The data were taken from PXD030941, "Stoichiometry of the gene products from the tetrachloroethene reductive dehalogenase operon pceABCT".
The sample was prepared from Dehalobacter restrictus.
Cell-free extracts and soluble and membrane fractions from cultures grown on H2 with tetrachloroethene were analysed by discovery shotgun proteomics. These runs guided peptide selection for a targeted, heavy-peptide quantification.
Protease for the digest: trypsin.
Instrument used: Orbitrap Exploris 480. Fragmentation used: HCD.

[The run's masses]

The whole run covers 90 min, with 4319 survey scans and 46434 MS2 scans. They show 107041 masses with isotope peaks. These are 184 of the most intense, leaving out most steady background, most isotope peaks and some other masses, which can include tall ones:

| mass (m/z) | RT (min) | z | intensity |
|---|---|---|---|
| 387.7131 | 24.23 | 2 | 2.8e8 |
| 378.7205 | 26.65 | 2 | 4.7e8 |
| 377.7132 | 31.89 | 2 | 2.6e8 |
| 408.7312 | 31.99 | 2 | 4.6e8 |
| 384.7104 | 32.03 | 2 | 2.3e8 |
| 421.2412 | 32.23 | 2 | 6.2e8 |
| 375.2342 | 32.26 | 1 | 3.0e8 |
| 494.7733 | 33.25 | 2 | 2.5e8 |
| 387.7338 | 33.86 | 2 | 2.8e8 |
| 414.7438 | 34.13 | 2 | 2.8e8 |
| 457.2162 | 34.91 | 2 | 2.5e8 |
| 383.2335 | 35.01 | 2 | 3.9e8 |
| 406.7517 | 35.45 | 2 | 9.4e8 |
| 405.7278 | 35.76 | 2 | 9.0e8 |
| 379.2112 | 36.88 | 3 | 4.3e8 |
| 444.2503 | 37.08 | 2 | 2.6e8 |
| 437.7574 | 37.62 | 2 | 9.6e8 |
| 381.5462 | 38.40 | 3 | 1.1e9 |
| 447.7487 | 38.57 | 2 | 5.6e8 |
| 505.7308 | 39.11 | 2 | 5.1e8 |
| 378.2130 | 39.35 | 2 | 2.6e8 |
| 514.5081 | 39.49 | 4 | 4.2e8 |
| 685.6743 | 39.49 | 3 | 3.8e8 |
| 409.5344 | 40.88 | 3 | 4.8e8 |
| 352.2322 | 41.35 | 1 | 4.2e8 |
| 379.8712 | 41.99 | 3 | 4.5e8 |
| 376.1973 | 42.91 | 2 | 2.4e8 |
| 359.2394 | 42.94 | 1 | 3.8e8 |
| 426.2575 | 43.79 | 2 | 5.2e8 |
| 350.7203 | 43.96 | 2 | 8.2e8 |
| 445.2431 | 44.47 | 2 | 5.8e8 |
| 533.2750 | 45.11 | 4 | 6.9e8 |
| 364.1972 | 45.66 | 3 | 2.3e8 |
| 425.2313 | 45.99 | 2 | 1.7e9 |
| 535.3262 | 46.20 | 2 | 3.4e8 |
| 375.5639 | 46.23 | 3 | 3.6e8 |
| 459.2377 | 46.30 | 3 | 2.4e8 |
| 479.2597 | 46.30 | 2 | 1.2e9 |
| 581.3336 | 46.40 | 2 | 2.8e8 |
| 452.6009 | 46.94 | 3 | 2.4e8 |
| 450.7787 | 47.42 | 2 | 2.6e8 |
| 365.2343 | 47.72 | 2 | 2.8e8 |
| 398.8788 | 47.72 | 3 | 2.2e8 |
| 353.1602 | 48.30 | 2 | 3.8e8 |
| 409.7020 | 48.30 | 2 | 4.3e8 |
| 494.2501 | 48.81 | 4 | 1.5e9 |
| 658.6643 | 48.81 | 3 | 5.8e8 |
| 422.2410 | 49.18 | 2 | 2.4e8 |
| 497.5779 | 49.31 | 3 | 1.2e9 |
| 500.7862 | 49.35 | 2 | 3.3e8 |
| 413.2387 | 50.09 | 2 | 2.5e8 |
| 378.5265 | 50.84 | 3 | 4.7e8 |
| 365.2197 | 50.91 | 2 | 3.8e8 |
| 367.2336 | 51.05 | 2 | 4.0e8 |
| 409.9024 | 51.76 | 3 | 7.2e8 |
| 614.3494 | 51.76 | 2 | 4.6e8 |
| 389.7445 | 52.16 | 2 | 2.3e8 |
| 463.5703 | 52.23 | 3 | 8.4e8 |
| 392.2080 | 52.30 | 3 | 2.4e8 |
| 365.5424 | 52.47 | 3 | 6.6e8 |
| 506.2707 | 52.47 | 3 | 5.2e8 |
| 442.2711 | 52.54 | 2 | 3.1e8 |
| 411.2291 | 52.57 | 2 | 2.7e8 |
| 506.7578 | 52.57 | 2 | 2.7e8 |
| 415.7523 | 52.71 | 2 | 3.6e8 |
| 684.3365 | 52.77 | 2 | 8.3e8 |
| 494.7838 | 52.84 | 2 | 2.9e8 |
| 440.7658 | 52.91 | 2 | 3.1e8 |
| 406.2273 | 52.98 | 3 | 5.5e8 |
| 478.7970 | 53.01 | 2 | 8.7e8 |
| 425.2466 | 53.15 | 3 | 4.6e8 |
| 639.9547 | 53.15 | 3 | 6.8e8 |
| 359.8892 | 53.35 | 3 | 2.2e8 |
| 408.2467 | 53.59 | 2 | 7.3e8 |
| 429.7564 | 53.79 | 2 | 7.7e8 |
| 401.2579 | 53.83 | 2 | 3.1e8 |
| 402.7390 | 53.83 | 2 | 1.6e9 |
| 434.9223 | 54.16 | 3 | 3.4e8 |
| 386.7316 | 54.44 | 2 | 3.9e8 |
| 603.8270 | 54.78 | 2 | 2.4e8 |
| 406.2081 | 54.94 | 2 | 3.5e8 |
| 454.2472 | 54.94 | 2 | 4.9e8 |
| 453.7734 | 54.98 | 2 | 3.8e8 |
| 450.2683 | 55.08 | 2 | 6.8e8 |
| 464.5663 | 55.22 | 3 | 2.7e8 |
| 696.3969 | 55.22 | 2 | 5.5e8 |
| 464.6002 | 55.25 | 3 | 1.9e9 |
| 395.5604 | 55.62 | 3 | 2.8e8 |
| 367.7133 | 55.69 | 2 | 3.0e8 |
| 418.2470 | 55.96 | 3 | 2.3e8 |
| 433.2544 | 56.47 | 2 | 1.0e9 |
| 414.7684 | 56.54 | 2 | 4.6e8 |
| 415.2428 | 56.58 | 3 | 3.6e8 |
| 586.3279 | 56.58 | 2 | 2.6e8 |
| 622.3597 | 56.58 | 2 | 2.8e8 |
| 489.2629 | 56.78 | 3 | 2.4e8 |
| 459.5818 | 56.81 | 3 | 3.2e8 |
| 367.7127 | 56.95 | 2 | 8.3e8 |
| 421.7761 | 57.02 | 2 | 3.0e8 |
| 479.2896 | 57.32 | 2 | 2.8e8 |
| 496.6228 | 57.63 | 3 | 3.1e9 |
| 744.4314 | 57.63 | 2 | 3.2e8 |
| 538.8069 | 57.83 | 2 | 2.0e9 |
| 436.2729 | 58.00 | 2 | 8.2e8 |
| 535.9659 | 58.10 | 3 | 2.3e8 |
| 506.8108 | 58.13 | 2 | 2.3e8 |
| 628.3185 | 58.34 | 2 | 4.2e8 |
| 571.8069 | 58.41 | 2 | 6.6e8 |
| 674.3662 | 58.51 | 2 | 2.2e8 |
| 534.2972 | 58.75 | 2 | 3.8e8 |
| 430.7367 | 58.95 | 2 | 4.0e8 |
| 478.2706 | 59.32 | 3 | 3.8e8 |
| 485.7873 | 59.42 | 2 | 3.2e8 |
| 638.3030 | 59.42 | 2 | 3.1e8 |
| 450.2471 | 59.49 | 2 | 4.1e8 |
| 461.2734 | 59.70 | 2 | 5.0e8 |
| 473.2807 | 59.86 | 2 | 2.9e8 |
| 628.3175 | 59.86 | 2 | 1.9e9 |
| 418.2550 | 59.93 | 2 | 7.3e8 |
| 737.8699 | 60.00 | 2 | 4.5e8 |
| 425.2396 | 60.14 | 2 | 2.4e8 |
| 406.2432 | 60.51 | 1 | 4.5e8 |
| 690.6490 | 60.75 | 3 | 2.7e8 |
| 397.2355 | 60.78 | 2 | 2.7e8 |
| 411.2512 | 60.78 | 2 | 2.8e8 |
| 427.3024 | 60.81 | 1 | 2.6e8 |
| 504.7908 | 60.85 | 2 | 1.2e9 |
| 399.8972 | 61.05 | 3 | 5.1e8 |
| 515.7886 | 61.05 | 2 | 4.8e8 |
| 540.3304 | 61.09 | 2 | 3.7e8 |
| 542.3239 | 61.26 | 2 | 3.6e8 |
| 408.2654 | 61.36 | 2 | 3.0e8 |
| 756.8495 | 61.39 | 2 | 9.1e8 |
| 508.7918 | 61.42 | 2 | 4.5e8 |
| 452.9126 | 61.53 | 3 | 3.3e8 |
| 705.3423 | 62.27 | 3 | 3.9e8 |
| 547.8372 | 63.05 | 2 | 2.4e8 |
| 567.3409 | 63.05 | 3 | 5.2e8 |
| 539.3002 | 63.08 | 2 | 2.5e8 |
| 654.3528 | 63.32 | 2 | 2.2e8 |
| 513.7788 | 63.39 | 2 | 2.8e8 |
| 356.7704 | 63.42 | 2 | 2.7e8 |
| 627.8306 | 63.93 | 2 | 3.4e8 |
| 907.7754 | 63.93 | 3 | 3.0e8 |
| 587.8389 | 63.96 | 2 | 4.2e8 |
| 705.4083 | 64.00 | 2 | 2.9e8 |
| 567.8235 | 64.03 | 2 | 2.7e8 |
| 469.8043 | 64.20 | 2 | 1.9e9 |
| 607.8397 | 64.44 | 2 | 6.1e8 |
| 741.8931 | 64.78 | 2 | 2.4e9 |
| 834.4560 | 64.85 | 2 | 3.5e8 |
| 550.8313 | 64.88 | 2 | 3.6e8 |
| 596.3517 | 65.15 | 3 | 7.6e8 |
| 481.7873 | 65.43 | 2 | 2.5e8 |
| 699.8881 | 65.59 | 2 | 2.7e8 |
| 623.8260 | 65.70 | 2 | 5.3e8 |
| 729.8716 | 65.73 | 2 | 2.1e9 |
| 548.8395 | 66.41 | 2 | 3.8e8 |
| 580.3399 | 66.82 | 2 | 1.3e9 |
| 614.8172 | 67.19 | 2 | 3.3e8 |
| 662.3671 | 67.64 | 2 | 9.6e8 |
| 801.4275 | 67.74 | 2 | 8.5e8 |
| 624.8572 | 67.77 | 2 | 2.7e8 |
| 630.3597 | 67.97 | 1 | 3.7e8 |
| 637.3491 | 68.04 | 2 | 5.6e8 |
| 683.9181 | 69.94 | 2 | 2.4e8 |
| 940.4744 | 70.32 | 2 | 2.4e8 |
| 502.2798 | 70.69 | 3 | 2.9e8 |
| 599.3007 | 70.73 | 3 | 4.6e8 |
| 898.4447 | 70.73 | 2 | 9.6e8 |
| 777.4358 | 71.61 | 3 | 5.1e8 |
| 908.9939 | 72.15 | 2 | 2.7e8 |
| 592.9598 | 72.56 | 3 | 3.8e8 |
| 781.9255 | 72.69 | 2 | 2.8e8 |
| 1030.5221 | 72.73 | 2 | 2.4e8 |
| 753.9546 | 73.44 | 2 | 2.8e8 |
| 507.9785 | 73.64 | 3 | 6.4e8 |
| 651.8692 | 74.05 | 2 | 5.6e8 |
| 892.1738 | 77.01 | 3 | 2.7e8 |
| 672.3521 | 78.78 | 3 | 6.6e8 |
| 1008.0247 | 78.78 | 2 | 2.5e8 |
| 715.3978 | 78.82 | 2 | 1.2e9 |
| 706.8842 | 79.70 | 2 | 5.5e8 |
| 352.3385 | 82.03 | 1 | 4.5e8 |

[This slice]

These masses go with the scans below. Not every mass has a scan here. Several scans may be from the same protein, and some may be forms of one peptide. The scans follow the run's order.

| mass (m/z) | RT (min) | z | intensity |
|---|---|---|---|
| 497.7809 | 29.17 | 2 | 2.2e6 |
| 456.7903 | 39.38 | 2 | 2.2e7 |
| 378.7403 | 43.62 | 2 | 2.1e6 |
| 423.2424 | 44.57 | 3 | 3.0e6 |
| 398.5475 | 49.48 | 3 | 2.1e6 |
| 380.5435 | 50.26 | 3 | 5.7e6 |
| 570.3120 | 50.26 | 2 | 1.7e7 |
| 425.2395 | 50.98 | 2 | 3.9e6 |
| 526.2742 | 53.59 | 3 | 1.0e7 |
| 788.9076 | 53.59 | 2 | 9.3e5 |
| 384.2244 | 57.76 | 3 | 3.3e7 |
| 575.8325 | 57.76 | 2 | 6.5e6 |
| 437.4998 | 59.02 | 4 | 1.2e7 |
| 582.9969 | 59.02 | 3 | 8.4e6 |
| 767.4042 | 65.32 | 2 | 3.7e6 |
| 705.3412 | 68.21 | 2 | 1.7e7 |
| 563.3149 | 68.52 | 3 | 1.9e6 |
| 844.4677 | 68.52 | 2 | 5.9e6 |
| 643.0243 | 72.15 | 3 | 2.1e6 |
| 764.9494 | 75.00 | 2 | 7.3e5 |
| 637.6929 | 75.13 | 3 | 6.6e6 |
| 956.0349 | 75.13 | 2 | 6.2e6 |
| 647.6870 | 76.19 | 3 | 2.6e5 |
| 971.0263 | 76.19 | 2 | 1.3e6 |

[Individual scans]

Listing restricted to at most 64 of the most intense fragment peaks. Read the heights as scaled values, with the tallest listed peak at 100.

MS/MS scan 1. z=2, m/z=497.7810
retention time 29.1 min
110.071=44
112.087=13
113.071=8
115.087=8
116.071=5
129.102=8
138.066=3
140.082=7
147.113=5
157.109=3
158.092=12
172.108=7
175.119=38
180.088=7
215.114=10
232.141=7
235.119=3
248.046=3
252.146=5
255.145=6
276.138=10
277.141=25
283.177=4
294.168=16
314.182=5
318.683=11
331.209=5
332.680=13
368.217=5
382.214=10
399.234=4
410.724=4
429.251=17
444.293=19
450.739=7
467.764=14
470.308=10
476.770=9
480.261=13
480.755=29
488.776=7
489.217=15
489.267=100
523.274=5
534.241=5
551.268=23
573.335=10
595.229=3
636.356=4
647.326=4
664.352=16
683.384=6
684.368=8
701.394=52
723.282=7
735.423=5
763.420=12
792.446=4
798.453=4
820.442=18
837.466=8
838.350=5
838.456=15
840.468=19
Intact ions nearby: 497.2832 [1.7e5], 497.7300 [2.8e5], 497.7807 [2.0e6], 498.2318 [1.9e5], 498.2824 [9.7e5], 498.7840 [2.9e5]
What each peak is:
y1 +R	175.119
y2 +G	232.141
y3 +V	331.209
y4 +I	444.293
y5 +E	573.335
y6 +Q	701.394
y7(2+) +R	429.251
b2 +HR	294.168
b4 +QE	551.268
b4(2+)	276.138
b5 +I	664.352
b5(2+)	332.680
b6 +V	763.420
b6(2+)	382.214
b7 +G	820.442
b7(2+)	410.724
y1-18	157.109
y1-17	158.092
y2-17	215.114
y3-17	314.182
y6-18	683.384
y6-17	684.368
y7-17	840.468
b2-17	277.141
b4-17	534.241
b5-17	647.326
a4	523.274
a5	636.356
a6	735.423
a7	792.446
parent-18(2+)	488.776
parent-17(2+)	489.267
Imm-H	110.071
Imm-R-17	112.087
Top hit: HRQEIVGR
Confidence: 0.99
Other contenders: -
Source protein: UDP-N-acetylmuramoylalanine--D-glutamate ligase (murD, A0A857DK51)

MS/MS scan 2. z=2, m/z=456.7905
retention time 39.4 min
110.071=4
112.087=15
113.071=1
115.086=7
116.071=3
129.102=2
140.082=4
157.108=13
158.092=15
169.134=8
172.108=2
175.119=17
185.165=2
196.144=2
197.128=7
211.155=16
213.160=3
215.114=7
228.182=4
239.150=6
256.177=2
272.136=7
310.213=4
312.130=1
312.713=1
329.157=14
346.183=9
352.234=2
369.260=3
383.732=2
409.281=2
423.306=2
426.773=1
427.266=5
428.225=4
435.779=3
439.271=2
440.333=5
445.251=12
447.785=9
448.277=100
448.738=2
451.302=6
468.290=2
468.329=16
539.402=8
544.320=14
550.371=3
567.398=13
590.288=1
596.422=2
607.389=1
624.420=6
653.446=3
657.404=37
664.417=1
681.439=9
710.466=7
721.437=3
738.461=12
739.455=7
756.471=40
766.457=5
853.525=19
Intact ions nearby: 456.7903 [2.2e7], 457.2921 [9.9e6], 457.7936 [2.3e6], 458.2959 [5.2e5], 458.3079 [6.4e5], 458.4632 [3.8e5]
What each peak is:
y1 +R	175.119
y4 +GGG	346.183
y5 +V	445.251
y6 +V	544.320
y7 +L	657.404
y8 +V	756.471
b2 +RV	256.177
b3 +L	369.260
b4 +V	468.329
b5 +V	567.398
b6 +G	624.420
b6(2+)	312.713
b7 +G	681.439
b8 +G	738.461
y1-18	157.108
y1-17	158.092
y2-17	215.114
y3-17	272.136
y4-17	329.157
y5-17	428.225
b2-17	239.150
b3-17	352.234
b4-17	451.302
b5-17	550.371
b6-17	607.389
b7-17	664.417
b8-17	721.437
a2	228.182
a4	440.333
a5	539.402
a6	596.422
a7	653.446
a8	710.466
parent-18(2+)	447.785
parent-17(2+)	448.277
internal VL-28	185.165
internal VL	213.160
Imm-R-17	112.087
Top hit: RVLVVGGGR
Confidence: 0.99
Other contenders: -
Source protein: UDP-N-acetylmuramoylalanine--D-glutamate ligase (murD, A0A857DK51)

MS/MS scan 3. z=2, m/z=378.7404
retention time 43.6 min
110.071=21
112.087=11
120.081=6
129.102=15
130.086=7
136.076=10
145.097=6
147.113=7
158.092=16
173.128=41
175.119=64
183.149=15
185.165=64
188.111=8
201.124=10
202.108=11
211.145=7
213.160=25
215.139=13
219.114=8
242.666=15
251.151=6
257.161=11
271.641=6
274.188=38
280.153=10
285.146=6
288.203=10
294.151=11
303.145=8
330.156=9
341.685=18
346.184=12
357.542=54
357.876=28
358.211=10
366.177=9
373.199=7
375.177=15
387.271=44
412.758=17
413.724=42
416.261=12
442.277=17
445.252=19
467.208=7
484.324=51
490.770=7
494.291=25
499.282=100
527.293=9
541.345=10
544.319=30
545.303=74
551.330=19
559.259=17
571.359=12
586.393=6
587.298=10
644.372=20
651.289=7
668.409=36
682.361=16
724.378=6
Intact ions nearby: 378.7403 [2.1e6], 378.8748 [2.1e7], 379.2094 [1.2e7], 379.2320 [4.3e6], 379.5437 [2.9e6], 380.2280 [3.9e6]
Compared with scan 2, this peptide measures about 156.10 Da lighter. Recurring here: that scan's y1, y4, y5 and y6. Shifted by that mass: that scan's b3 to 213.160 (b2 here).
What each peak is:
y1 +R	175.119
y4 +GGG	346.184
y5 +V	445.252
y6 +V	544.319
b2 +VL	213.160
y1-17	158.092
y6-17	527.293
a2	185.165
Imm-R-17	112.087
Top hit: VLVVGGGR
Confidence: 0.70
Other contenders: -
Source protein: UDP-N-acetylmuramoylalanine--D-glutamate ligase (murD, A0A857DK51), if the peptide is right
Probable co-eluting peptide: M[Oxidation]YRPSPLVR/3 at m/z 378.87, with y2 274.188, y3 387.271, b3 467.208, y4 484.324, y5 571.359, b5 651.289, y6 668.409

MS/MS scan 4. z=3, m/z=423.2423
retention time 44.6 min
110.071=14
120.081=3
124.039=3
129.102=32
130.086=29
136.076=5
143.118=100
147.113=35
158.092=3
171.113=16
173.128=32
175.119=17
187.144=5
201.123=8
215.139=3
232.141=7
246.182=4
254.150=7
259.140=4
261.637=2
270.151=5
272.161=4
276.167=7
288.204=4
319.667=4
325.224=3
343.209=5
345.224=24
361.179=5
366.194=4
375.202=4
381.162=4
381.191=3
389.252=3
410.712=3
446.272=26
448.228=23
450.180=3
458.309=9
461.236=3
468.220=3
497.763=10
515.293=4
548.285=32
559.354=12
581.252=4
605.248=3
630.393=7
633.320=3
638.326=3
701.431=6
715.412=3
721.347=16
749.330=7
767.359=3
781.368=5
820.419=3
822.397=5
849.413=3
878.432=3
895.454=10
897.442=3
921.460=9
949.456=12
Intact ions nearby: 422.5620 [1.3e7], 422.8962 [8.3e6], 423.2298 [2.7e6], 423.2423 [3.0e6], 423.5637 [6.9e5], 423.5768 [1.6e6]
What each peak is:
y1 +R	175.119
y2 +G	232.141
y3 +I	345.224
y4 +I	458.309
y5 +T	559.354
y6 +A	630.393
y7 +A	701.431
b3 +KDH	381.191
b4 +S	468.220
b6 +VA	638.326
b6(2+)	319.667
y1-17	158.092
Imm-H	110.071
Top hit: KDHSVAATIIGR
Confidence: 0.99
Other contenders: -
Source protein: UDP-N-acetylmuramoylalanine--D-glutamate ligase (murD, A0A857DK51)

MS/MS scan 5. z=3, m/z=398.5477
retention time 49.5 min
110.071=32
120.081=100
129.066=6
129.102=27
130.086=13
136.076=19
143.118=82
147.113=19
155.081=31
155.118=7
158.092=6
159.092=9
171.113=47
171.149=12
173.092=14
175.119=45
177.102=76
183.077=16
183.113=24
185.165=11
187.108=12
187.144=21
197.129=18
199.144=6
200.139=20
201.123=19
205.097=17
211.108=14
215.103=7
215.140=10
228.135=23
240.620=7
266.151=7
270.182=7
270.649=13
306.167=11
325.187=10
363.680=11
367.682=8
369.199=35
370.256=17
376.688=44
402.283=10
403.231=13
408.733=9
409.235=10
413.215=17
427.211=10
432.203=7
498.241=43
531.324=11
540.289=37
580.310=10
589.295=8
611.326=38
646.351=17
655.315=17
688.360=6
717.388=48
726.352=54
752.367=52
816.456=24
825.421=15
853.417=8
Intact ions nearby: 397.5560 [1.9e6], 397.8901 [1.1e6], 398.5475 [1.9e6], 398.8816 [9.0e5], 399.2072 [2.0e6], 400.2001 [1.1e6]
What each peak is:
y1 +R	175.119
y3 +LD	403.231
y4 +H	540.289
y4(2+)	270.649
y5 +D	655.315
y6 +P	752.367
y6(2+)	376.688
y7 +T	853.417
y7(2+)	427.211
b2 +LN	228.135
y1-17	158.092
y6-18(2+)	367.682
b2-17	211.108
a2	200.139
Imm-H	110.071
Top hit: LNLTPDHLDR
Confidence: 0.99
Other contenders: -
Source protein: UDP-N-acetylmuramoylalanine--D-glutamate ligase (murD, A0A857DK51)

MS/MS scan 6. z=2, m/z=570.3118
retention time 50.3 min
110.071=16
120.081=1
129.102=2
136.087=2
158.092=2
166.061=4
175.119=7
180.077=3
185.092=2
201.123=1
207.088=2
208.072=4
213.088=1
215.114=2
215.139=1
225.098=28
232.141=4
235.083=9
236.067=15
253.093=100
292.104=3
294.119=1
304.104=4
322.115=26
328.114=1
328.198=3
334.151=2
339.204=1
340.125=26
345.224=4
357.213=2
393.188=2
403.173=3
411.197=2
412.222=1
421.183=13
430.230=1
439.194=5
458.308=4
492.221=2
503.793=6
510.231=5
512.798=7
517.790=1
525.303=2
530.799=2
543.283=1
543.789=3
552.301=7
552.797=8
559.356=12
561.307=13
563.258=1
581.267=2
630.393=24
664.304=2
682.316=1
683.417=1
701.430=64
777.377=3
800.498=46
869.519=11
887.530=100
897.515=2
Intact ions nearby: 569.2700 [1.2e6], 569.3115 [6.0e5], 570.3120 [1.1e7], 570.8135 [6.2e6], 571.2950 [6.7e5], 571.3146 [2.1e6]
Compared with scan 4, the neutral mass is about 128.10 Da lighter. Shared peaks include scan 4's y1, y2, y3, y4, y5, y6 and y7. Shifted by that mass: that scan's b3 to 253.093 (b2 here), b4 to 340.125 (b3 here), b6 to 510.231 (b5 here).
What each peak is:
y1 +R	175.119
y2 +G	232.141
y3 +I	345.224
y4 +I	458.308
y5 +T	559.356
y6 +A	630.393
y7 +A	701.430
y8 +V	800.498
y9 +S	887.530
y10(2+) +H	512.798
b2 +DH	253.093
b3 +S	340.125
b4 +V	439.194
b5 +A	510.231
b6 +A	581.267
b7 +T	682.316
y1-17	158.092
y2-17	215.114
y3-17	328.198
y7-18	683.417
y9-18	869.519
y10-18(2+)	503.793
b2-18	235.083
b3-18	322.115
b4-18	421.183
b5-18	492.221
b6-18	563.258
b7-18	664.304
a2	225.098
a4	411.197
parent-18(2+)	561.307
internal TI	215.139
internal AATI	357.213
Imm-H	110.071
Top hit: DHSVAATIIGR
Confidence: 0.99
Other contenders: -
Source protein: UDP-N-acetylmuramoylalanine--D-glutamate ligase (murD, A0A857DK51)

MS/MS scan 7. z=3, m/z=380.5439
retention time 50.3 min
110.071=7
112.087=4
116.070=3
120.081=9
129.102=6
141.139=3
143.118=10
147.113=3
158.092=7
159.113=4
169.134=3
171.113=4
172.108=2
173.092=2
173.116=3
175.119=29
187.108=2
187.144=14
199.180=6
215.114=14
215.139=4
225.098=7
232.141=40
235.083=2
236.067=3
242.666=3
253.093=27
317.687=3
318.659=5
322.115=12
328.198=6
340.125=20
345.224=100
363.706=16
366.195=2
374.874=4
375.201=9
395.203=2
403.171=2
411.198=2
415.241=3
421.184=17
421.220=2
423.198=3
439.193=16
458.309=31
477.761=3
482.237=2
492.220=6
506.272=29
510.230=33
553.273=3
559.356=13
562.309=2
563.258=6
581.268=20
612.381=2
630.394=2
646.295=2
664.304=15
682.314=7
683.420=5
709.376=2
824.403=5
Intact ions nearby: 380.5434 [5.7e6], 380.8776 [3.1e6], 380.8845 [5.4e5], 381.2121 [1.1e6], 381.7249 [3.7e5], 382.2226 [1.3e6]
The same neutral mass as scan 6, at another charge and at about the same time. Shared peaks include scan 6's b6, b7, y1, y2, y3, y4, y5 and y6.
What each peak is:
y1 +R	175.119
y2 +G	232.141
y3 +I	345.224
y3(2+)	173.116
y4 +I	458.309
y5 +T	559.356
y6 +A	630.394
b2 +DH	253.093
b3 +S	340.125
b4 +V	439.193
b5 +A	510.230
b6 +A	581.268
b7 +T	682.314
y1-17	158.092
y2-17	215.114
y3-17	328.198
y6-18	612.381
y7-18	683.420
b2-18	235.083
b3-18	322.115
b4-18	421.184
b5-18	492.220
b6-18	563.258
b7-18	664.304
a2	225.098
a4	411.198
a5	482.237
a6	553.273
internal VA-28	143.118
internal SV-28	159.113
internal VA	171.113
internal AT	173.092
internal SV	187.108
internal TI-28	187.144
internal TI	215.139
internal HSVA	395.203
Imm-H	110.071
Imm-R-17	112.087
Top hit: DHSVAATIIGR
Confidence: 0.99
Other contenders: -
Source protein: UDP-N-acetylmuramoylalanine--D-glutamate ligase (murD, A0A857DK51)

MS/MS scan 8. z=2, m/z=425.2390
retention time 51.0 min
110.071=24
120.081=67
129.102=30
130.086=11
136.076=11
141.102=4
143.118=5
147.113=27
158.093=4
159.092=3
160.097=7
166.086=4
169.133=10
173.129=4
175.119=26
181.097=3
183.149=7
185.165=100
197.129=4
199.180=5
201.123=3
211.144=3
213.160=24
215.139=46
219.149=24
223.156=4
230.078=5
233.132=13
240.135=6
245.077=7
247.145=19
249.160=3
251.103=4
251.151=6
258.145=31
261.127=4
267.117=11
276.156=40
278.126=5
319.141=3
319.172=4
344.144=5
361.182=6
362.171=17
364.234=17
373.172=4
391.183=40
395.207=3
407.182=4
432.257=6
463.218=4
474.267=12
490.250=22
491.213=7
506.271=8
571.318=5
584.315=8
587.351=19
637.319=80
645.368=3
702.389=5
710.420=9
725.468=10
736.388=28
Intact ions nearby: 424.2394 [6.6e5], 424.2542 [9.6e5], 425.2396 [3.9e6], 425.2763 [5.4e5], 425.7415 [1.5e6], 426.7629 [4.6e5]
What each peak is:
y1 +K	147.113
y2 +E	276.156
y3 +D	391.183
y4 +V	490.250
y5 +F	637.319
y6 +V	736.388
b2 +IV	213.160
y1-18	129.102
y1-17	130.086
y2-18	258.145
y3-18	373.172
a2	185.165
internal VF-28	219.149
internal DE	245.077
internal VF	247.145
internal VDE	344.144
internal FVD	362.171
internal FVDE	491.213
Imm-F	120.081
Top hit: IVFVDEK
Confidence: 0.99
Other contenders: -
Source protein: Aspartate 1-decarboxylase (panD, A0A857DFT0)

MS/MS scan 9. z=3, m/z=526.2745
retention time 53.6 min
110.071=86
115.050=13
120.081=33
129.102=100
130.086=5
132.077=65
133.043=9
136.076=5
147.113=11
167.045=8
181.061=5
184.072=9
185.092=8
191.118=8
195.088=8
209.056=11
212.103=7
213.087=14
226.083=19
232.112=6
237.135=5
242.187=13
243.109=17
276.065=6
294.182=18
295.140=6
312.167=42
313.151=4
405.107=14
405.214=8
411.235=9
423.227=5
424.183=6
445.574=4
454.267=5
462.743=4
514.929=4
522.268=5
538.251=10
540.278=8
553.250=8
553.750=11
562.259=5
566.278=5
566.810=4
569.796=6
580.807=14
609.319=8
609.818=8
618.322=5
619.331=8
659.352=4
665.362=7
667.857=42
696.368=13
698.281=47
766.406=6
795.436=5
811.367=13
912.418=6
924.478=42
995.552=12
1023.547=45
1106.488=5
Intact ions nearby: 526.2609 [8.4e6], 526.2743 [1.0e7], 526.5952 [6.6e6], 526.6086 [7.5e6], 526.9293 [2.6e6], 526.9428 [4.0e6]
What each peak is:
y3 +HGV	312.167
y4 +V	411.235
y5 +E	540.278
y10(2+)	569.796
y11(2+) +V	619.331
y12(2+) +P	667.857
y12(3+)	445.574
b2 +NQ	243.109
y5-18	522.268
b2-17	226.083
internal PVRIDD	696.368
Imm-H	110.071
Top hit: NQPVRIDDVEVHGV
Confidence: 0.90
Other contenders: -
Source protein: Aspartate 1-decarboxylase (panD, A0A857DFT0)

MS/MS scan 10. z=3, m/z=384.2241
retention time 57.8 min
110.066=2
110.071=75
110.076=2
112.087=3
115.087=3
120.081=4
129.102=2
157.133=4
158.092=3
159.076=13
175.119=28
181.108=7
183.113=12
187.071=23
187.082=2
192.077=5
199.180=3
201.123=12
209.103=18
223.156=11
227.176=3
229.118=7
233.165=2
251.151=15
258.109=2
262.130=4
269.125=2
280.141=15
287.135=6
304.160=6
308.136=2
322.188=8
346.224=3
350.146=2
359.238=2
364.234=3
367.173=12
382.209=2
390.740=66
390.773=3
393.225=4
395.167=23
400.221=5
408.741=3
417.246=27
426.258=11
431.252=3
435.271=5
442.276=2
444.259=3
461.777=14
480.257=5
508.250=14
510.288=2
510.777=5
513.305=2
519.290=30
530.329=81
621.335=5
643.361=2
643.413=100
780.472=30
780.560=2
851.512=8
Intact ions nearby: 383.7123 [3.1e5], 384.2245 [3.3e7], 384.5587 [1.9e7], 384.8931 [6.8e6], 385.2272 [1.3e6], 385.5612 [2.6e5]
What each peak is:
y1 +R	175.119
y2 +E	304.160
y3 +L	417.246
y4 +I	530.329
y5 +L	643.413
y6 +H	780.472
y6(2+)	390.740
y7 +A	851.512
y7(2+)	426.258
y8(2+) +A	461.777
y9(2+) +D	519.290
b2 +LD	229.118
b5 +AAH	508.250
b6 +L	621.335
y1-17	158.092
y2-17	287.135
y3-17	400.221
y4-17	513.305
y9-18(2+)	510.288
y9-17(2+)	510.777
a2	201.123
a5	480.257
internal DA-28	159.076
internal AH-28	181.108
internal DA	187.071
internal LI-28	199.180
internal AH	209.103
internal HL-28	223.156
internal LI	227.176
internal HL	251.151
internal DAA	258.109
internal AAH	280.141
internal AHL	322.188
internal HLI	364.234
internal AAHL	393.225
internal DAAH	395.167
internal AHLI	435.271
Imm-H	110.071
Imm-R-17	112.087
Top hit: LDAAHLILER
Confidence: 0.99
Other contenders: -
Source protein: UDP-N-acetylmuramoylalanine--D-glutamate ligase (murD, A0A857DK51)

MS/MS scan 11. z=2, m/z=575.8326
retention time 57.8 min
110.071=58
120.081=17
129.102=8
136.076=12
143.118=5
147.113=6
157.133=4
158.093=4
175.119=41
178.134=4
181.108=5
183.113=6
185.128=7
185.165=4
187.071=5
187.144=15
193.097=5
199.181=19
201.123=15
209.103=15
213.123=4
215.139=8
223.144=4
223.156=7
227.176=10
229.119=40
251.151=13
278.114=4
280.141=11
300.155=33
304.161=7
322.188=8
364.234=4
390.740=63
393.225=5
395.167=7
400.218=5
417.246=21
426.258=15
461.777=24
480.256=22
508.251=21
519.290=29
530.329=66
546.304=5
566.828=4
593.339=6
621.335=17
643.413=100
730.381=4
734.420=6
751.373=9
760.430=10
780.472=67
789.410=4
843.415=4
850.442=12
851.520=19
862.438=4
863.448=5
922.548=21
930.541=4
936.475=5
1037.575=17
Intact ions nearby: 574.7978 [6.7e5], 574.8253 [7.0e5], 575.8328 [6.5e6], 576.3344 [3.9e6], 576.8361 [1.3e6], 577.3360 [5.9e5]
Same neutral mass as scan 10, in a different charge state and at about the same time. Recurring here: scan 10's y3, y4, y5, y6, y6(2+), y7(2+), y8(2+) and y9(2+).
What each peak is:
y1 +R	175.119
y2 +E	304.161
y3 +L	417.246
y4 +I	530.329
y5 +L	643.413
y6 +H	780.472
y6(2+)	390.740
y7(2+) +A	426.258
y8 +A	922.548
y8(2+)	461.777
y9 +D	1037.575
y9(2+)	519.290
b2 +LD	229.119
b3 +A	300.155
b5 +AH	508.251
b6 +L	621.335
b7 +I	734.420
y1-17	158.093
y3-17	400.218
a2	201.123
a5	480.256
a6	593.339
parent-18(2+)	566.828
internal AH-28	181.108
internal DA	187.071
internal LI-28	199.181
internal AH	209.103
internal HL-28	223.156
internal LI	227.176
internal HL	251.151
internal AAH	280.141
internal AHL	322.188
internal HLI	364.234
internal AAHL	393.225
internal DAAH	395.167
Imm-H	110.071
Top hit: LDAAHLILER
Confidence: 0.99
Other contenders: -
Source protein: UDP-N-acetylmuramoylalanine--D-glutamate ligase (murD, A0A857DK51)

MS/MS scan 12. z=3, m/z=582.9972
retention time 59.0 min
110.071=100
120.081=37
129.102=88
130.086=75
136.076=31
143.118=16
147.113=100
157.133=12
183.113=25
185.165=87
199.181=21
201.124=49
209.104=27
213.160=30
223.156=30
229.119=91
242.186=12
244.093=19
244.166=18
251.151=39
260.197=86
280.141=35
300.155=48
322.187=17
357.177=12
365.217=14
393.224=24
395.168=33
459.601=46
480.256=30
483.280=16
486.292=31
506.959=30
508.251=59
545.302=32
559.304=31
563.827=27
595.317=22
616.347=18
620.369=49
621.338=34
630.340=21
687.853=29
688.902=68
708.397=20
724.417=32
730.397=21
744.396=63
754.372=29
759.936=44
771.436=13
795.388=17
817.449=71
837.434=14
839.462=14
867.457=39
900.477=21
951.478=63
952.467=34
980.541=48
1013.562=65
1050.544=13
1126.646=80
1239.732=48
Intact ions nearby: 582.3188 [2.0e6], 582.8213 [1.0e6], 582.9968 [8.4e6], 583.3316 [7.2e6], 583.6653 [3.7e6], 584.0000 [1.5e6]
What each peak is: no ion series assigned
Top hit: no reliable match

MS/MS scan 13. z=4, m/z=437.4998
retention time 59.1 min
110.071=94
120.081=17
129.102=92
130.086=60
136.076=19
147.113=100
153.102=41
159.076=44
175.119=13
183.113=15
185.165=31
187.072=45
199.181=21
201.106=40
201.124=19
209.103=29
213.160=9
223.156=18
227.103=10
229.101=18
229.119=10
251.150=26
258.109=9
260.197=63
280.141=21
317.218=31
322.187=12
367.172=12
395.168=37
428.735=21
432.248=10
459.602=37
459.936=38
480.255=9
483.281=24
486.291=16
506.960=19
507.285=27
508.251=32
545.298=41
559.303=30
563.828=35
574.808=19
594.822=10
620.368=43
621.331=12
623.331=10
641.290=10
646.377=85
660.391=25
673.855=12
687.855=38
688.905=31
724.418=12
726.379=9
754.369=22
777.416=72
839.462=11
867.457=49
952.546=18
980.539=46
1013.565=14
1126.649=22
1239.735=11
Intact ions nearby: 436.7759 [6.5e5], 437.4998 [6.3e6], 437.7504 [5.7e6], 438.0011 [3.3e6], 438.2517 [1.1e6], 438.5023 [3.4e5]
What each peak is: no ion series assigned
Top hit: unknown

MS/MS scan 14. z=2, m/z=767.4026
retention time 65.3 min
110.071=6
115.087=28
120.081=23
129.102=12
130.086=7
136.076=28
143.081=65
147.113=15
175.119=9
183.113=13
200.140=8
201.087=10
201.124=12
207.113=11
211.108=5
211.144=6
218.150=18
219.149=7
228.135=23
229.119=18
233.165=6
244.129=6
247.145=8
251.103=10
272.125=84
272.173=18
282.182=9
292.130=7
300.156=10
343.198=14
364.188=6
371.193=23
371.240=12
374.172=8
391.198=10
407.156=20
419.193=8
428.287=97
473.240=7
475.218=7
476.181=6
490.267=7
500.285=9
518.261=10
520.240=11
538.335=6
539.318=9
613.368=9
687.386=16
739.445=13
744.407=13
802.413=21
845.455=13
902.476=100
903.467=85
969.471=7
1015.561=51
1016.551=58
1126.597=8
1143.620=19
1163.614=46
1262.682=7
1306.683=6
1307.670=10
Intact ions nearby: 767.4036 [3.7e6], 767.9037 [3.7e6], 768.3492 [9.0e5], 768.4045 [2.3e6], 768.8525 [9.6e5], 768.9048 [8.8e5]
What each peak is:
y1 +K	147.113
y2 +A	218.150
y4 +PL	428.287
y6 +MQ	687.386
y7 +D	802.413
y8 +T	903.467
y9 +L	1016.551
y10 +F	1163.614
y11 +V	1262.682
b2 +AA	143.081
b3 +E	272.125
b4 +V	371.193
b5 +F	518.261
y1-18	129.102
y1-17	130.086
y2-18	200.140
y2-17	201.124
y5-17	539.318
a2	115.087
a3	244.129
a4	343.198
a5	490.267
internal AE	201.087
internal EV-18	211.108
internal PL	211.144
internal VF-28	219.149
internal EV	229.119
internal VF	247.145
internal PLA	282.182
internal AEV	300.156
internal TDMQ	476.181
Imm-F	120.081
Top hit: AAEVFLTDMQPLAK
Confidence: 0.99
Other contenders: -
Source protein: UDP-N-acetylmuramoylalanine--D-glutamate ligase (murD, A0A857DK51)
Probable co-eluting peptide: INYQIGTMIEVPR/2 at m/z 767.41, with y1 175.119, b2 228.135, y2 272.173, y3 371.240, b3 391.198, y4 500.285, y5 613.368, y6 744.407, y7 845.455, y8 902.476, y9 1015.561, y10 1143.620, y11 1306.683

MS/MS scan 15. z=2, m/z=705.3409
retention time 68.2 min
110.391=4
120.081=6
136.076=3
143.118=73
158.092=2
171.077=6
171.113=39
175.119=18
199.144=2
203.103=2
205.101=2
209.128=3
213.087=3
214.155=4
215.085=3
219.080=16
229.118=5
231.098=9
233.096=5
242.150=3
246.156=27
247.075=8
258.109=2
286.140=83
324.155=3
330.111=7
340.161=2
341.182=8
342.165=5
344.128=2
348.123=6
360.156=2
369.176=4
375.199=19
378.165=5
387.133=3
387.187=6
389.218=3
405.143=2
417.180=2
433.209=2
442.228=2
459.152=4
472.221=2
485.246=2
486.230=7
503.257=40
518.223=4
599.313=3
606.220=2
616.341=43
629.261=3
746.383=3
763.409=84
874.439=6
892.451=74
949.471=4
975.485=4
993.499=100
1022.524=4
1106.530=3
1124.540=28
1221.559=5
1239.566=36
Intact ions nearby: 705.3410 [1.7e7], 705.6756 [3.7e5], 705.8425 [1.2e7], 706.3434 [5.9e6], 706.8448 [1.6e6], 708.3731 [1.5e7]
What each peak is:
y1 +R	175.119
y2 +A	246.156
y3 +E	375.199
y4 +Q	503.257
y5 +L	616.341
y6 +F	763.409
y7 +E	892.451
y8 +T	993.499
y9 +M	1124.540
y10 +D	1239.566
b2 +GL	171.113
b3 +D	286.140
b4 +M	417.180
b5 +T	518.223
y1-17	158.092
y4-18	485.246
y4-17	486.230
y5-17	599.313
y6-17	746.383
y7-18	874.439
y8-18	975.485
y9-18	1106.530
y10-18	1221.559
b6-18	629.261
a2	143.118
internal TE-28	203.103
internal MT-28	205.101
internal TE-18	213.087
internal LQ-28	214.155
internal MT-18	215.085
internal DM-28	219.080
internal LD	229.118
internal TE	231.098
internal MT	233.096
internal LQ	242.150
internal DM	247.075
internal QE	258.109
internal DMT-18	330.111
internal DMT	348.123
internal LDM	360.156
internal TEF	378.165
internal FLQ	389.218
internal LQEA	442.228
Imm-F	120.081
Top hit: GLDMTEFLQEAR
Confidence: 0.99
Other contenders: -
Source protein: UDP-N-acetylmuramoylalanine--D-glutamate ligase (murD, A0A857DK51)

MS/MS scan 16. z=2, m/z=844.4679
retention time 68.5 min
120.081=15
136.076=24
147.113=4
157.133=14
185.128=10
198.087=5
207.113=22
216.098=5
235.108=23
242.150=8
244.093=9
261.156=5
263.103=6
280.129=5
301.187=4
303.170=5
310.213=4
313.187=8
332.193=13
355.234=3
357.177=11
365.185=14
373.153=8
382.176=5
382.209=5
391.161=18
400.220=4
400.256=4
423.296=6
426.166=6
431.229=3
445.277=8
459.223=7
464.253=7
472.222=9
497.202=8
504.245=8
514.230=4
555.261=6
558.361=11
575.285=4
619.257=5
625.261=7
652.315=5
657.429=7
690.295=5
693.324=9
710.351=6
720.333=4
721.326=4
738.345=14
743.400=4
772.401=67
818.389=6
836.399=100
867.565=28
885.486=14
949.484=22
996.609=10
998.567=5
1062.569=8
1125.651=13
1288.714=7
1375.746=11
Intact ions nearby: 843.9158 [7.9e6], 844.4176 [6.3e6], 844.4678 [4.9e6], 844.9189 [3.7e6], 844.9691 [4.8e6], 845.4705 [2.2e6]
What each peak is:
y1 +K	147.113
y3 +GG	261.156
y4 +A	332.193
y5 +I	445.277
y6 +L	558.361
y7 +V	657.429
y9 +PI	867.565
y10 +E	996.609
y11 +E	1125.651
y12 +Y	1288.714
y13 +S	1375.746
b2 +AL	185.128
b3 +Q	313.187
b4 +S	400.220
y14-18(2+)	743.400
b4-18	382.209
a2	157.133
internal IAG	242.150
internal PIV	310.213
internal LIAG	355.234
internal PIVL	423.296
Imm-Y	136.076
Top hit: ALQSYEEPIVLIAGGK
Confidence: 0.99
Other contenders: -
Source protein: UDP-N-acetylmuramoylalanine--D-glutamate ligase (murD, A0A857DK51)

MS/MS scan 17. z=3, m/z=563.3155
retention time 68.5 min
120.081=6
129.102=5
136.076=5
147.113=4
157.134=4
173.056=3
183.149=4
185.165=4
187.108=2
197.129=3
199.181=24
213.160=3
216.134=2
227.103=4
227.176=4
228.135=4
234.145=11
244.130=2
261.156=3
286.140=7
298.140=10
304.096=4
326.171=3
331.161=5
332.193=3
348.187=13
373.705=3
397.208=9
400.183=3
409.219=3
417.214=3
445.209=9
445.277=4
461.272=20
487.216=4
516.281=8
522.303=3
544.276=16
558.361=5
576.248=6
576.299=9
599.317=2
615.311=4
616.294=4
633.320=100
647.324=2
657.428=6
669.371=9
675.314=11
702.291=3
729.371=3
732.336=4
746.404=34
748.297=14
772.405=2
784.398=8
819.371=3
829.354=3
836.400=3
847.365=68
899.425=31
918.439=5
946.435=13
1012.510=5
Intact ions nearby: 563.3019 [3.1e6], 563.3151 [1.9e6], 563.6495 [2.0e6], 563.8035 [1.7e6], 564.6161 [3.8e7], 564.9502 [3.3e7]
Same neutral mass as scan 16, in a different charge state and at about the same time. The peaks in common include that scan's y1, y3, y4, y5, y6 and y7.
What each peak is:
y1 +K	147.113
y3 +GG	261.156
y4 +A	332.193
y5 +I	445.277
y6 +L	558.361
y7 +V	657.428
y1-18	129.102
y2-17	187.108
y3-17	244.130
a2	157.134
Imm-Y	136.076
Top hit: ALQSYEEPIVLIAGGK
Confidence: 0.90
Other contenders: -
Source protein: UDP-N-acetylmuramoylalanine--D-glutamate ligase (murD, A0A857DK51)
Probable co-eluting peptide: LIDDFIFSR/2 at m/z 563.30, with b2 227.176, y3 409.219, y4 522.303, y5 669.371, y6 784.398, y7 899.425, y8 1012.510

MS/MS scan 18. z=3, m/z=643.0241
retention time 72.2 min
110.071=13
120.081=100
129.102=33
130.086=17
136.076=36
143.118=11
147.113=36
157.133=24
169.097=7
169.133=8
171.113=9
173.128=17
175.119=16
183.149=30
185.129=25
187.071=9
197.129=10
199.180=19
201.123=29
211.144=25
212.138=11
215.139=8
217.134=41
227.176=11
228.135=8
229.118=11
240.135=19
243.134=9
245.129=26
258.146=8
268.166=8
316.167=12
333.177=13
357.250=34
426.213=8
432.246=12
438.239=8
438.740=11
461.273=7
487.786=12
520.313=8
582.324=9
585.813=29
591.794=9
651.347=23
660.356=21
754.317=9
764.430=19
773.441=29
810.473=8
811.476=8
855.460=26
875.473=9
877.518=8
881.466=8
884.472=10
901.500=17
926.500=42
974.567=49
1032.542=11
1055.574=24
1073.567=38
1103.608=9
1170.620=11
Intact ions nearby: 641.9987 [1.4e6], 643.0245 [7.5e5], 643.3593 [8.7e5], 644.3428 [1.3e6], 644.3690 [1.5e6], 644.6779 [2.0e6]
What each peak is:
y1 +R	175.119
y9	1055.574
b2 +SL	201.123
y7-18	811.476
y16-17(2+)	855.460
a2	173.128
Top hit: SLILVGM[Oxidation]AAPELEEIAVR
Confidence: 0.55
Other contenders: -
Source protein: UDP-N-acetylmuramoylalanine--D-glutamate ligase (murD, A0A857DK51), if the peptide is right

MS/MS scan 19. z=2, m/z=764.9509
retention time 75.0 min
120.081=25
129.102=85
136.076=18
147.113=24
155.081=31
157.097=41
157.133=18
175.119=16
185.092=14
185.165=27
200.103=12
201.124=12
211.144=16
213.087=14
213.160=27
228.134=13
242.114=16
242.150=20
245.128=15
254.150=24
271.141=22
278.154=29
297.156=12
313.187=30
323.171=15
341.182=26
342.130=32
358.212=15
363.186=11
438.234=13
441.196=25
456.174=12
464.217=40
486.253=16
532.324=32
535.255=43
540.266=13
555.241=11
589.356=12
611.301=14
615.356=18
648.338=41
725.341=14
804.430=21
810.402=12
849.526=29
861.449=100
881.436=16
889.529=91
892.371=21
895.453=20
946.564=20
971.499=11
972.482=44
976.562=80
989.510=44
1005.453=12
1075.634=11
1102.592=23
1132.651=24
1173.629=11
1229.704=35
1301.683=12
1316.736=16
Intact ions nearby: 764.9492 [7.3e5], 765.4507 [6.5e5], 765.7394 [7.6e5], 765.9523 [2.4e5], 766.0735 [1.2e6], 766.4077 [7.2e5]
What each peak is:
y1 +R	175.119
y4 +PFI	532.324
y7 +PFL	889.529
y8 +S	976.562
y9 +V	1075.634
y10 +G	1132.651
y11 +P	1229.704
y11(2+)	615.356
y12 +S	1316.736
b2 +VL	213.160
a2	185.165
internal SPG	242.114
internal PGV	254.150
internal SPGV	341.182
internal PFL	358.212
internal PGVSP	438.234
Imm-F	120.081
Top hit: VLSPGVSPFLPFIR
Confidence: 0.99
Other contenders: -
Source protein: UDP-N-acetylmuramoylalanine--D-glutamate ligase (murD, A0A857DK51)

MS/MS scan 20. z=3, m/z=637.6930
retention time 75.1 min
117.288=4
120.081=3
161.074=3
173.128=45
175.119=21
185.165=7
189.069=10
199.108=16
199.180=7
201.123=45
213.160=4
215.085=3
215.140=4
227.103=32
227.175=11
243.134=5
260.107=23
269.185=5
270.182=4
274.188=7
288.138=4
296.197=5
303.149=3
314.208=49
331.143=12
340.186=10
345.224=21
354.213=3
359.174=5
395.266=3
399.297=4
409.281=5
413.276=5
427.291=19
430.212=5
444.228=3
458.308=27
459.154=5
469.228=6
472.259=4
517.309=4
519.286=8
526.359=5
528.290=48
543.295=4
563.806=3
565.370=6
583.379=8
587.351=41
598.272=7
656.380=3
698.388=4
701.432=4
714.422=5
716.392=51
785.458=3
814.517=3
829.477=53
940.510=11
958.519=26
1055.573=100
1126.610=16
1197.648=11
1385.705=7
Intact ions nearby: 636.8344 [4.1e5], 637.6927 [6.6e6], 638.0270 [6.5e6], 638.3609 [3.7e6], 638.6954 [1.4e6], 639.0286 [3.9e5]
What each peak is:
y1 +R	175.119
y2 +V	274.188
y3 +A	345.224
y4 +I	458.308
y5 +E	587.351
y6 +E	716.392
y7 +L	829.477
y8 +E	958.519
y9 +P	1055.573
y9(2+)	528.290
y10 +A	1126.610
y10(2+)	563.806
y11 +A	1197.648
y13 +GM	1385.705
b2 +SL	201.123
b3 +I	314.208
b4 +L	427.291
b5 +V	526.359
b6 +G	583.379
b7 +M	714.422
b8 +A	785.458
y6-18	698.388
y8-18	940.510
y9-18(2+)	519.286
b3-18	296.197
b4-18	409.281
b6-18	565.370
a2	173.128
a4	399.297
internal GM-28	161.074
internal LV-28	185.165
internal GM	189.069
internal PE-28	199.108
internal LI-28	199.180
internal LV	213.160
internal EL-28	215.140
internal PE	227.103
internal LI	227.175
internal EL	243.134
internal GMA	260.107
internal LVG	270.182
internal VGM	288.138
internal GMAA	331.143
internal PEL	340.186
internal VGMA	359.174
internal PELE	469.228
internal PELEE	598.272
Top hit: SLILVGMAAPELEEIAVR
Confidence: 0.99
Other contenders: -
Source protein: UDP-N-acetylmuramoylalanine--D-glutamate ligase (murD, A0A857DK51)

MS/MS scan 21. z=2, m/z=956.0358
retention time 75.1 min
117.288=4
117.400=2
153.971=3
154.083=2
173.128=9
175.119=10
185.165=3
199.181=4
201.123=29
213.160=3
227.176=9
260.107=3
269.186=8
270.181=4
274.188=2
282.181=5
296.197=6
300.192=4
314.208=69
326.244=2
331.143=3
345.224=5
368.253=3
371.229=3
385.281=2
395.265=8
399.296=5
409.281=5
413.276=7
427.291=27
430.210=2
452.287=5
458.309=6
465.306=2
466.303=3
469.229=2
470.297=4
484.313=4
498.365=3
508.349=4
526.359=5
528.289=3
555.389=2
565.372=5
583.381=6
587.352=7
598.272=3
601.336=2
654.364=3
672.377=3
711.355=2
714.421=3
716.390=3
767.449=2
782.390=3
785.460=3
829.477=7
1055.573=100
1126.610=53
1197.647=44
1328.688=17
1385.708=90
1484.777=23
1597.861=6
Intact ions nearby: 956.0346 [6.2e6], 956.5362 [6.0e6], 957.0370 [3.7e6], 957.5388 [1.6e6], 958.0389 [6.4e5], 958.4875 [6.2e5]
Same neutral mass as scan 20, at another charge and at about the same time. Shared peaks include scan 20's y5, y6, y7, y9, y9(2+), y10, y11 and y13.
What each peak is:
y1 +R	175.119
y2 +V	274.188
y3 +A	345.224
y4 +I	458.309
y5 +E	587.352
y6 +E	716.390
y7 +L	829.477
y9 +PE	1055.573
y9(2+)	528.289
y10 +A	1126.610
y11 +A	1197.647
y12 +M	1328.688
y13 +G	1385.708
y14 +V	1484.777
y15 +L	1597.861
b2 +SL	201.123
b3 +I	314.208
b4 +L	427.291
b5 +V	526.359
b6 +G	583.381
b7 +M	714.421
b8 +A	785.460
b3-18	296.197
b4-18	409.281
b5-18	508.349
b6-18	565.372
b8-18	767.449
a2	173.128
a4	399.296
a5	498.365
a6	555.389
internal LV-28	185.165
internal LI-28	199.181
internal LV	213.160
internal LI	227.176
internal GMA	260.107
internal LVG	270.181
internal ILV	326.244
internal GMAA	331.143
internal PELE	469.229
internal PELEE	598.272
internal PELEEI	711.355
Top hit: SLILVGMAAPELEEIAVR
Confidence: 0.99
Other contenders: -
Source protein: UDP-N-acetylmuramoylalanine--D-glutamate ligase (murD, A0A857DK51)

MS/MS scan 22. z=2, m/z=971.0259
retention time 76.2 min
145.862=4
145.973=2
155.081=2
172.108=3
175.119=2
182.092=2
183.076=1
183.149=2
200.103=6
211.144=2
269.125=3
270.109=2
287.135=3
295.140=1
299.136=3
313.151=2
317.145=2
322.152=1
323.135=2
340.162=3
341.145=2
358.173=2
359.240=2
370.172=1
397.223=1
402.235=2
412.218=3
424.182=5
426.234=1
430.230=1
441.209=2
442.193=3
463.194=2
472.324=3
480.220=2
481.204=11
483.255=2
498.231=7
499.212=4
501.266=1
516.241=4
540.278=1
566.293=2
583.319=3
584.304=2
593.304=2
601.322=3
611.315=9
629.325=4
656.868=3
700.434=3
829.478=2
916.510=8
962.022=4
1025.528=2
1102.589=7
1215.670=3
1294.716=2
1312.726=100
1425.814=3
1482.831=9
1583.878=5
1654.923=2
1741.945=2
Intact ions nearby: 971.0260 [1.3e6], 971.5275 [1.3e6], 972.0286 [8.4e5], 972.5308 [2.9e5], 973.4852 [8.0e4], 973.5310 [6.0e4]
What each peak is:
y1 +R	175.119
y3 +AL	359.240
y4 +L	472.324
y6 +VE	700.434
y7 +E	829.478
y8 +S	916.510
y9 +W	1102.589
y10 +L	1215.670
y11 +P	1312.726
y11(2+)	656.868
y12 +I	1425.814
y13 +G	1482.831
y14 +T	1583.878
y15 +A	1654.923
y16 +S	1741.945
b2 +QA	200.103
b3 +S	287.135
b4 +A	358.173
b6 +TG	516.241
b7 +I	629.325
y11-18	1294.716
b2-18	182.092
b2-17	183.076
b3-18	269.125
b3-17	270.109
b4-18	340.162
b4-17	341.145
b5-18	441.209
b5-17	442.193
b6-18	498.231
b6-17	499.212
b7-18	611.315
a2	172.108
parent-18(2+)	962.022
internal IP-28	183.149
internal IP	211.144
internal SATG	317.145
internal PLW	397.223
Top hit: QASATGIPLWSEVELALR
Confidence: 0.99
Other contenders: -
Source protein: UDP-N-acetylmuramoylalanine--D-glutamate ligase (murD, A0A857DK51)

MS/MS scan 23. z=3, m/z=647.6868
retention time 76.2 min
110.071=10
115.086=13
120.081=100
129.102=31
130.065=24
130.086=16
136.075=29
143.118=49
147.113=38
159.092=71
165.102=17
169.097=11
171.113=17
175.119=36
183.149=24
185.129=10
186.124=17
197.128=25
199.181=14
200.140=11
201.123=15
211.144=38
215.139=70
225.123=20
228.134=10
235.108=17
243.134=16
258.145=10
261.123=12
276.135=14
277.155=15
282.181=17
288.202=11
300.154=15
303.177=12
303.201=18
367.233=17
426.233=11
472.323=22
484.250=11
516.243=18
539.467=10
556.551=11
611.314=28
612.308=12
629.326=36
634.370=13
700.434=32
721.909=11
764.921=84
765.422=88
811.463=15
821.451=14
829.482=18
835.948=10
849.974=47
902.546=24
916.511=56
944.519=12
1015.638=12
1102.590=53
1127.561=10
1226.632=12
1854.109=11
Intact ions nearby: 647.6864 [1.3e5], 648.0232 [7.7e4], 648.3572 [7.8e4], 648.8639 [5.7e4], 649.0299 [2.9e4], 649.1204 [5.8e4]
Same neutral mass as scan 22, in a different charge state and at about the same time. Recurring here: that scan's b6, b7, y1, y4, y6, y7, y8 and y9.
What each peak is:
y1 +R	175.119
y2 +L	288.202
y4 +LA	472.323
y6 +VE	700.434
y7 +E	829.482
y8 +S	916.511
y9 +W	1102.590
b6	516.243
b7 +I	629.326
y7-18	811.463
b7-18	611.314
b7-17	612.308
b9-18	821.451
Imm-W	159.092
Top hit: QASATGIPLWSEVELALR
Confidence: 0.99
Other contenders: -
Source protein: UDP-N-acetylmuramoylalanine--D-glutamate ligase (murD, A0A857DK51)

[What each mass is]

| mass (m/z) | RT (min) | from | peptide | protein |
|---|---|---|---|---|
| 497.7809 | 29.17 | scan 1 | HRQEIVGR | murD |
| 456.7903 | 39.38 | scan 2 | RVLVVGGGR | murD |
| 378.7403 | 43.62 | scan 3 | VLVVGGGR (uncertain) | murD, if the peptide is right |
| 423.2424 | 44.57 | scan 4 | KDHSVAATIIGR | murD |
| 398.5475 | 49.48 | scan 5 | LNLTPDHLDR | murD |
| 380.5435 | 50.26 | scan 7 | DHSVAATIIGR | murD |
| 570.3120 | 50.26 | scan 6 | DHSVAATIIGR | murD |
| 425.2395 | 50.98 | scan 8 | IVFVDEK | panD |
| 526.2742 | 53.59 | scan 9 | NQPVRIDDVEVHGV | panD |
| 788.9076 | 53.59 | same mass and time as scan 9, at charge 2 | NQPVRIDDVEVHGV | panD |
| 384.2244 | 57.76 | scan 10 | LDAAHLILER | murD |
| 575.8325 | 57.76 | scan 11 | LDAAHLILER | murD |
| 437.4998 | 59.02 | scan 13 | unknown | - |
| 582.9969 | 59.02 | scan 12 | unknown | - |
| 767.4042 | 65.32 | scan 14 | AAEVFLTDMQPLAK | murD |
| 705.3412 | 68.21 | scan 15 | GLDMTEFLQEAR | murD |
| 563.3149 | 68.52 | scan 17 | ALQSYEEPIVLIAGGK | murD |
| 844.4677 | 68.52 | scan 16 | ALQSYEEPIVLIAGGK | murD |
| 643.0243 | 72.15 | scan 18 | SLILVGM[Oxidation]AAPELEEIAVR (uncertain) | murD, if the peptide is right |
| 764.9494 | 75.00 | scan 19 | VLSPGVSPFLPFIR | murD |
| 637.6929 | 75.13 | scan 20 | SLILVGMAAPELEEIAVR | murD |
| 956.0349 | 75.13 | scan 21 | SLILVGMAAPELEEIAVR | murD |
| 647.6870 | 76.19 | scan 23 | QASATGIPLWSEVELALR | murD |
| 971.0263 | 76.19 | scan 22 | QASATGIPLWSEVELALR | murD |

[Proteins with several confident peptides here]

- Scans 1, 2, 4, 5, 6, 7, 10, 11, 14, 15, 16, 17, 19, 20, 21, 22 and 23: 12 peptides of UDP-N-acetylmuramoylalanine--D-glutamate ligase (murD, A0A857DK51). These scans cover residues 7-15, 28-41, 50-59, 72-103, 182-191, 259-270, 313-320, 341-356, 359-370 and 375-392 of its 455 residues. Scans 3 and 18 may belong here too.
- Scans 8 and 9: 2 peptides of Aspartate 1-decarboxylase (panD, A0A857DFT0). These scans cover residues 105-125 of its 127 residues.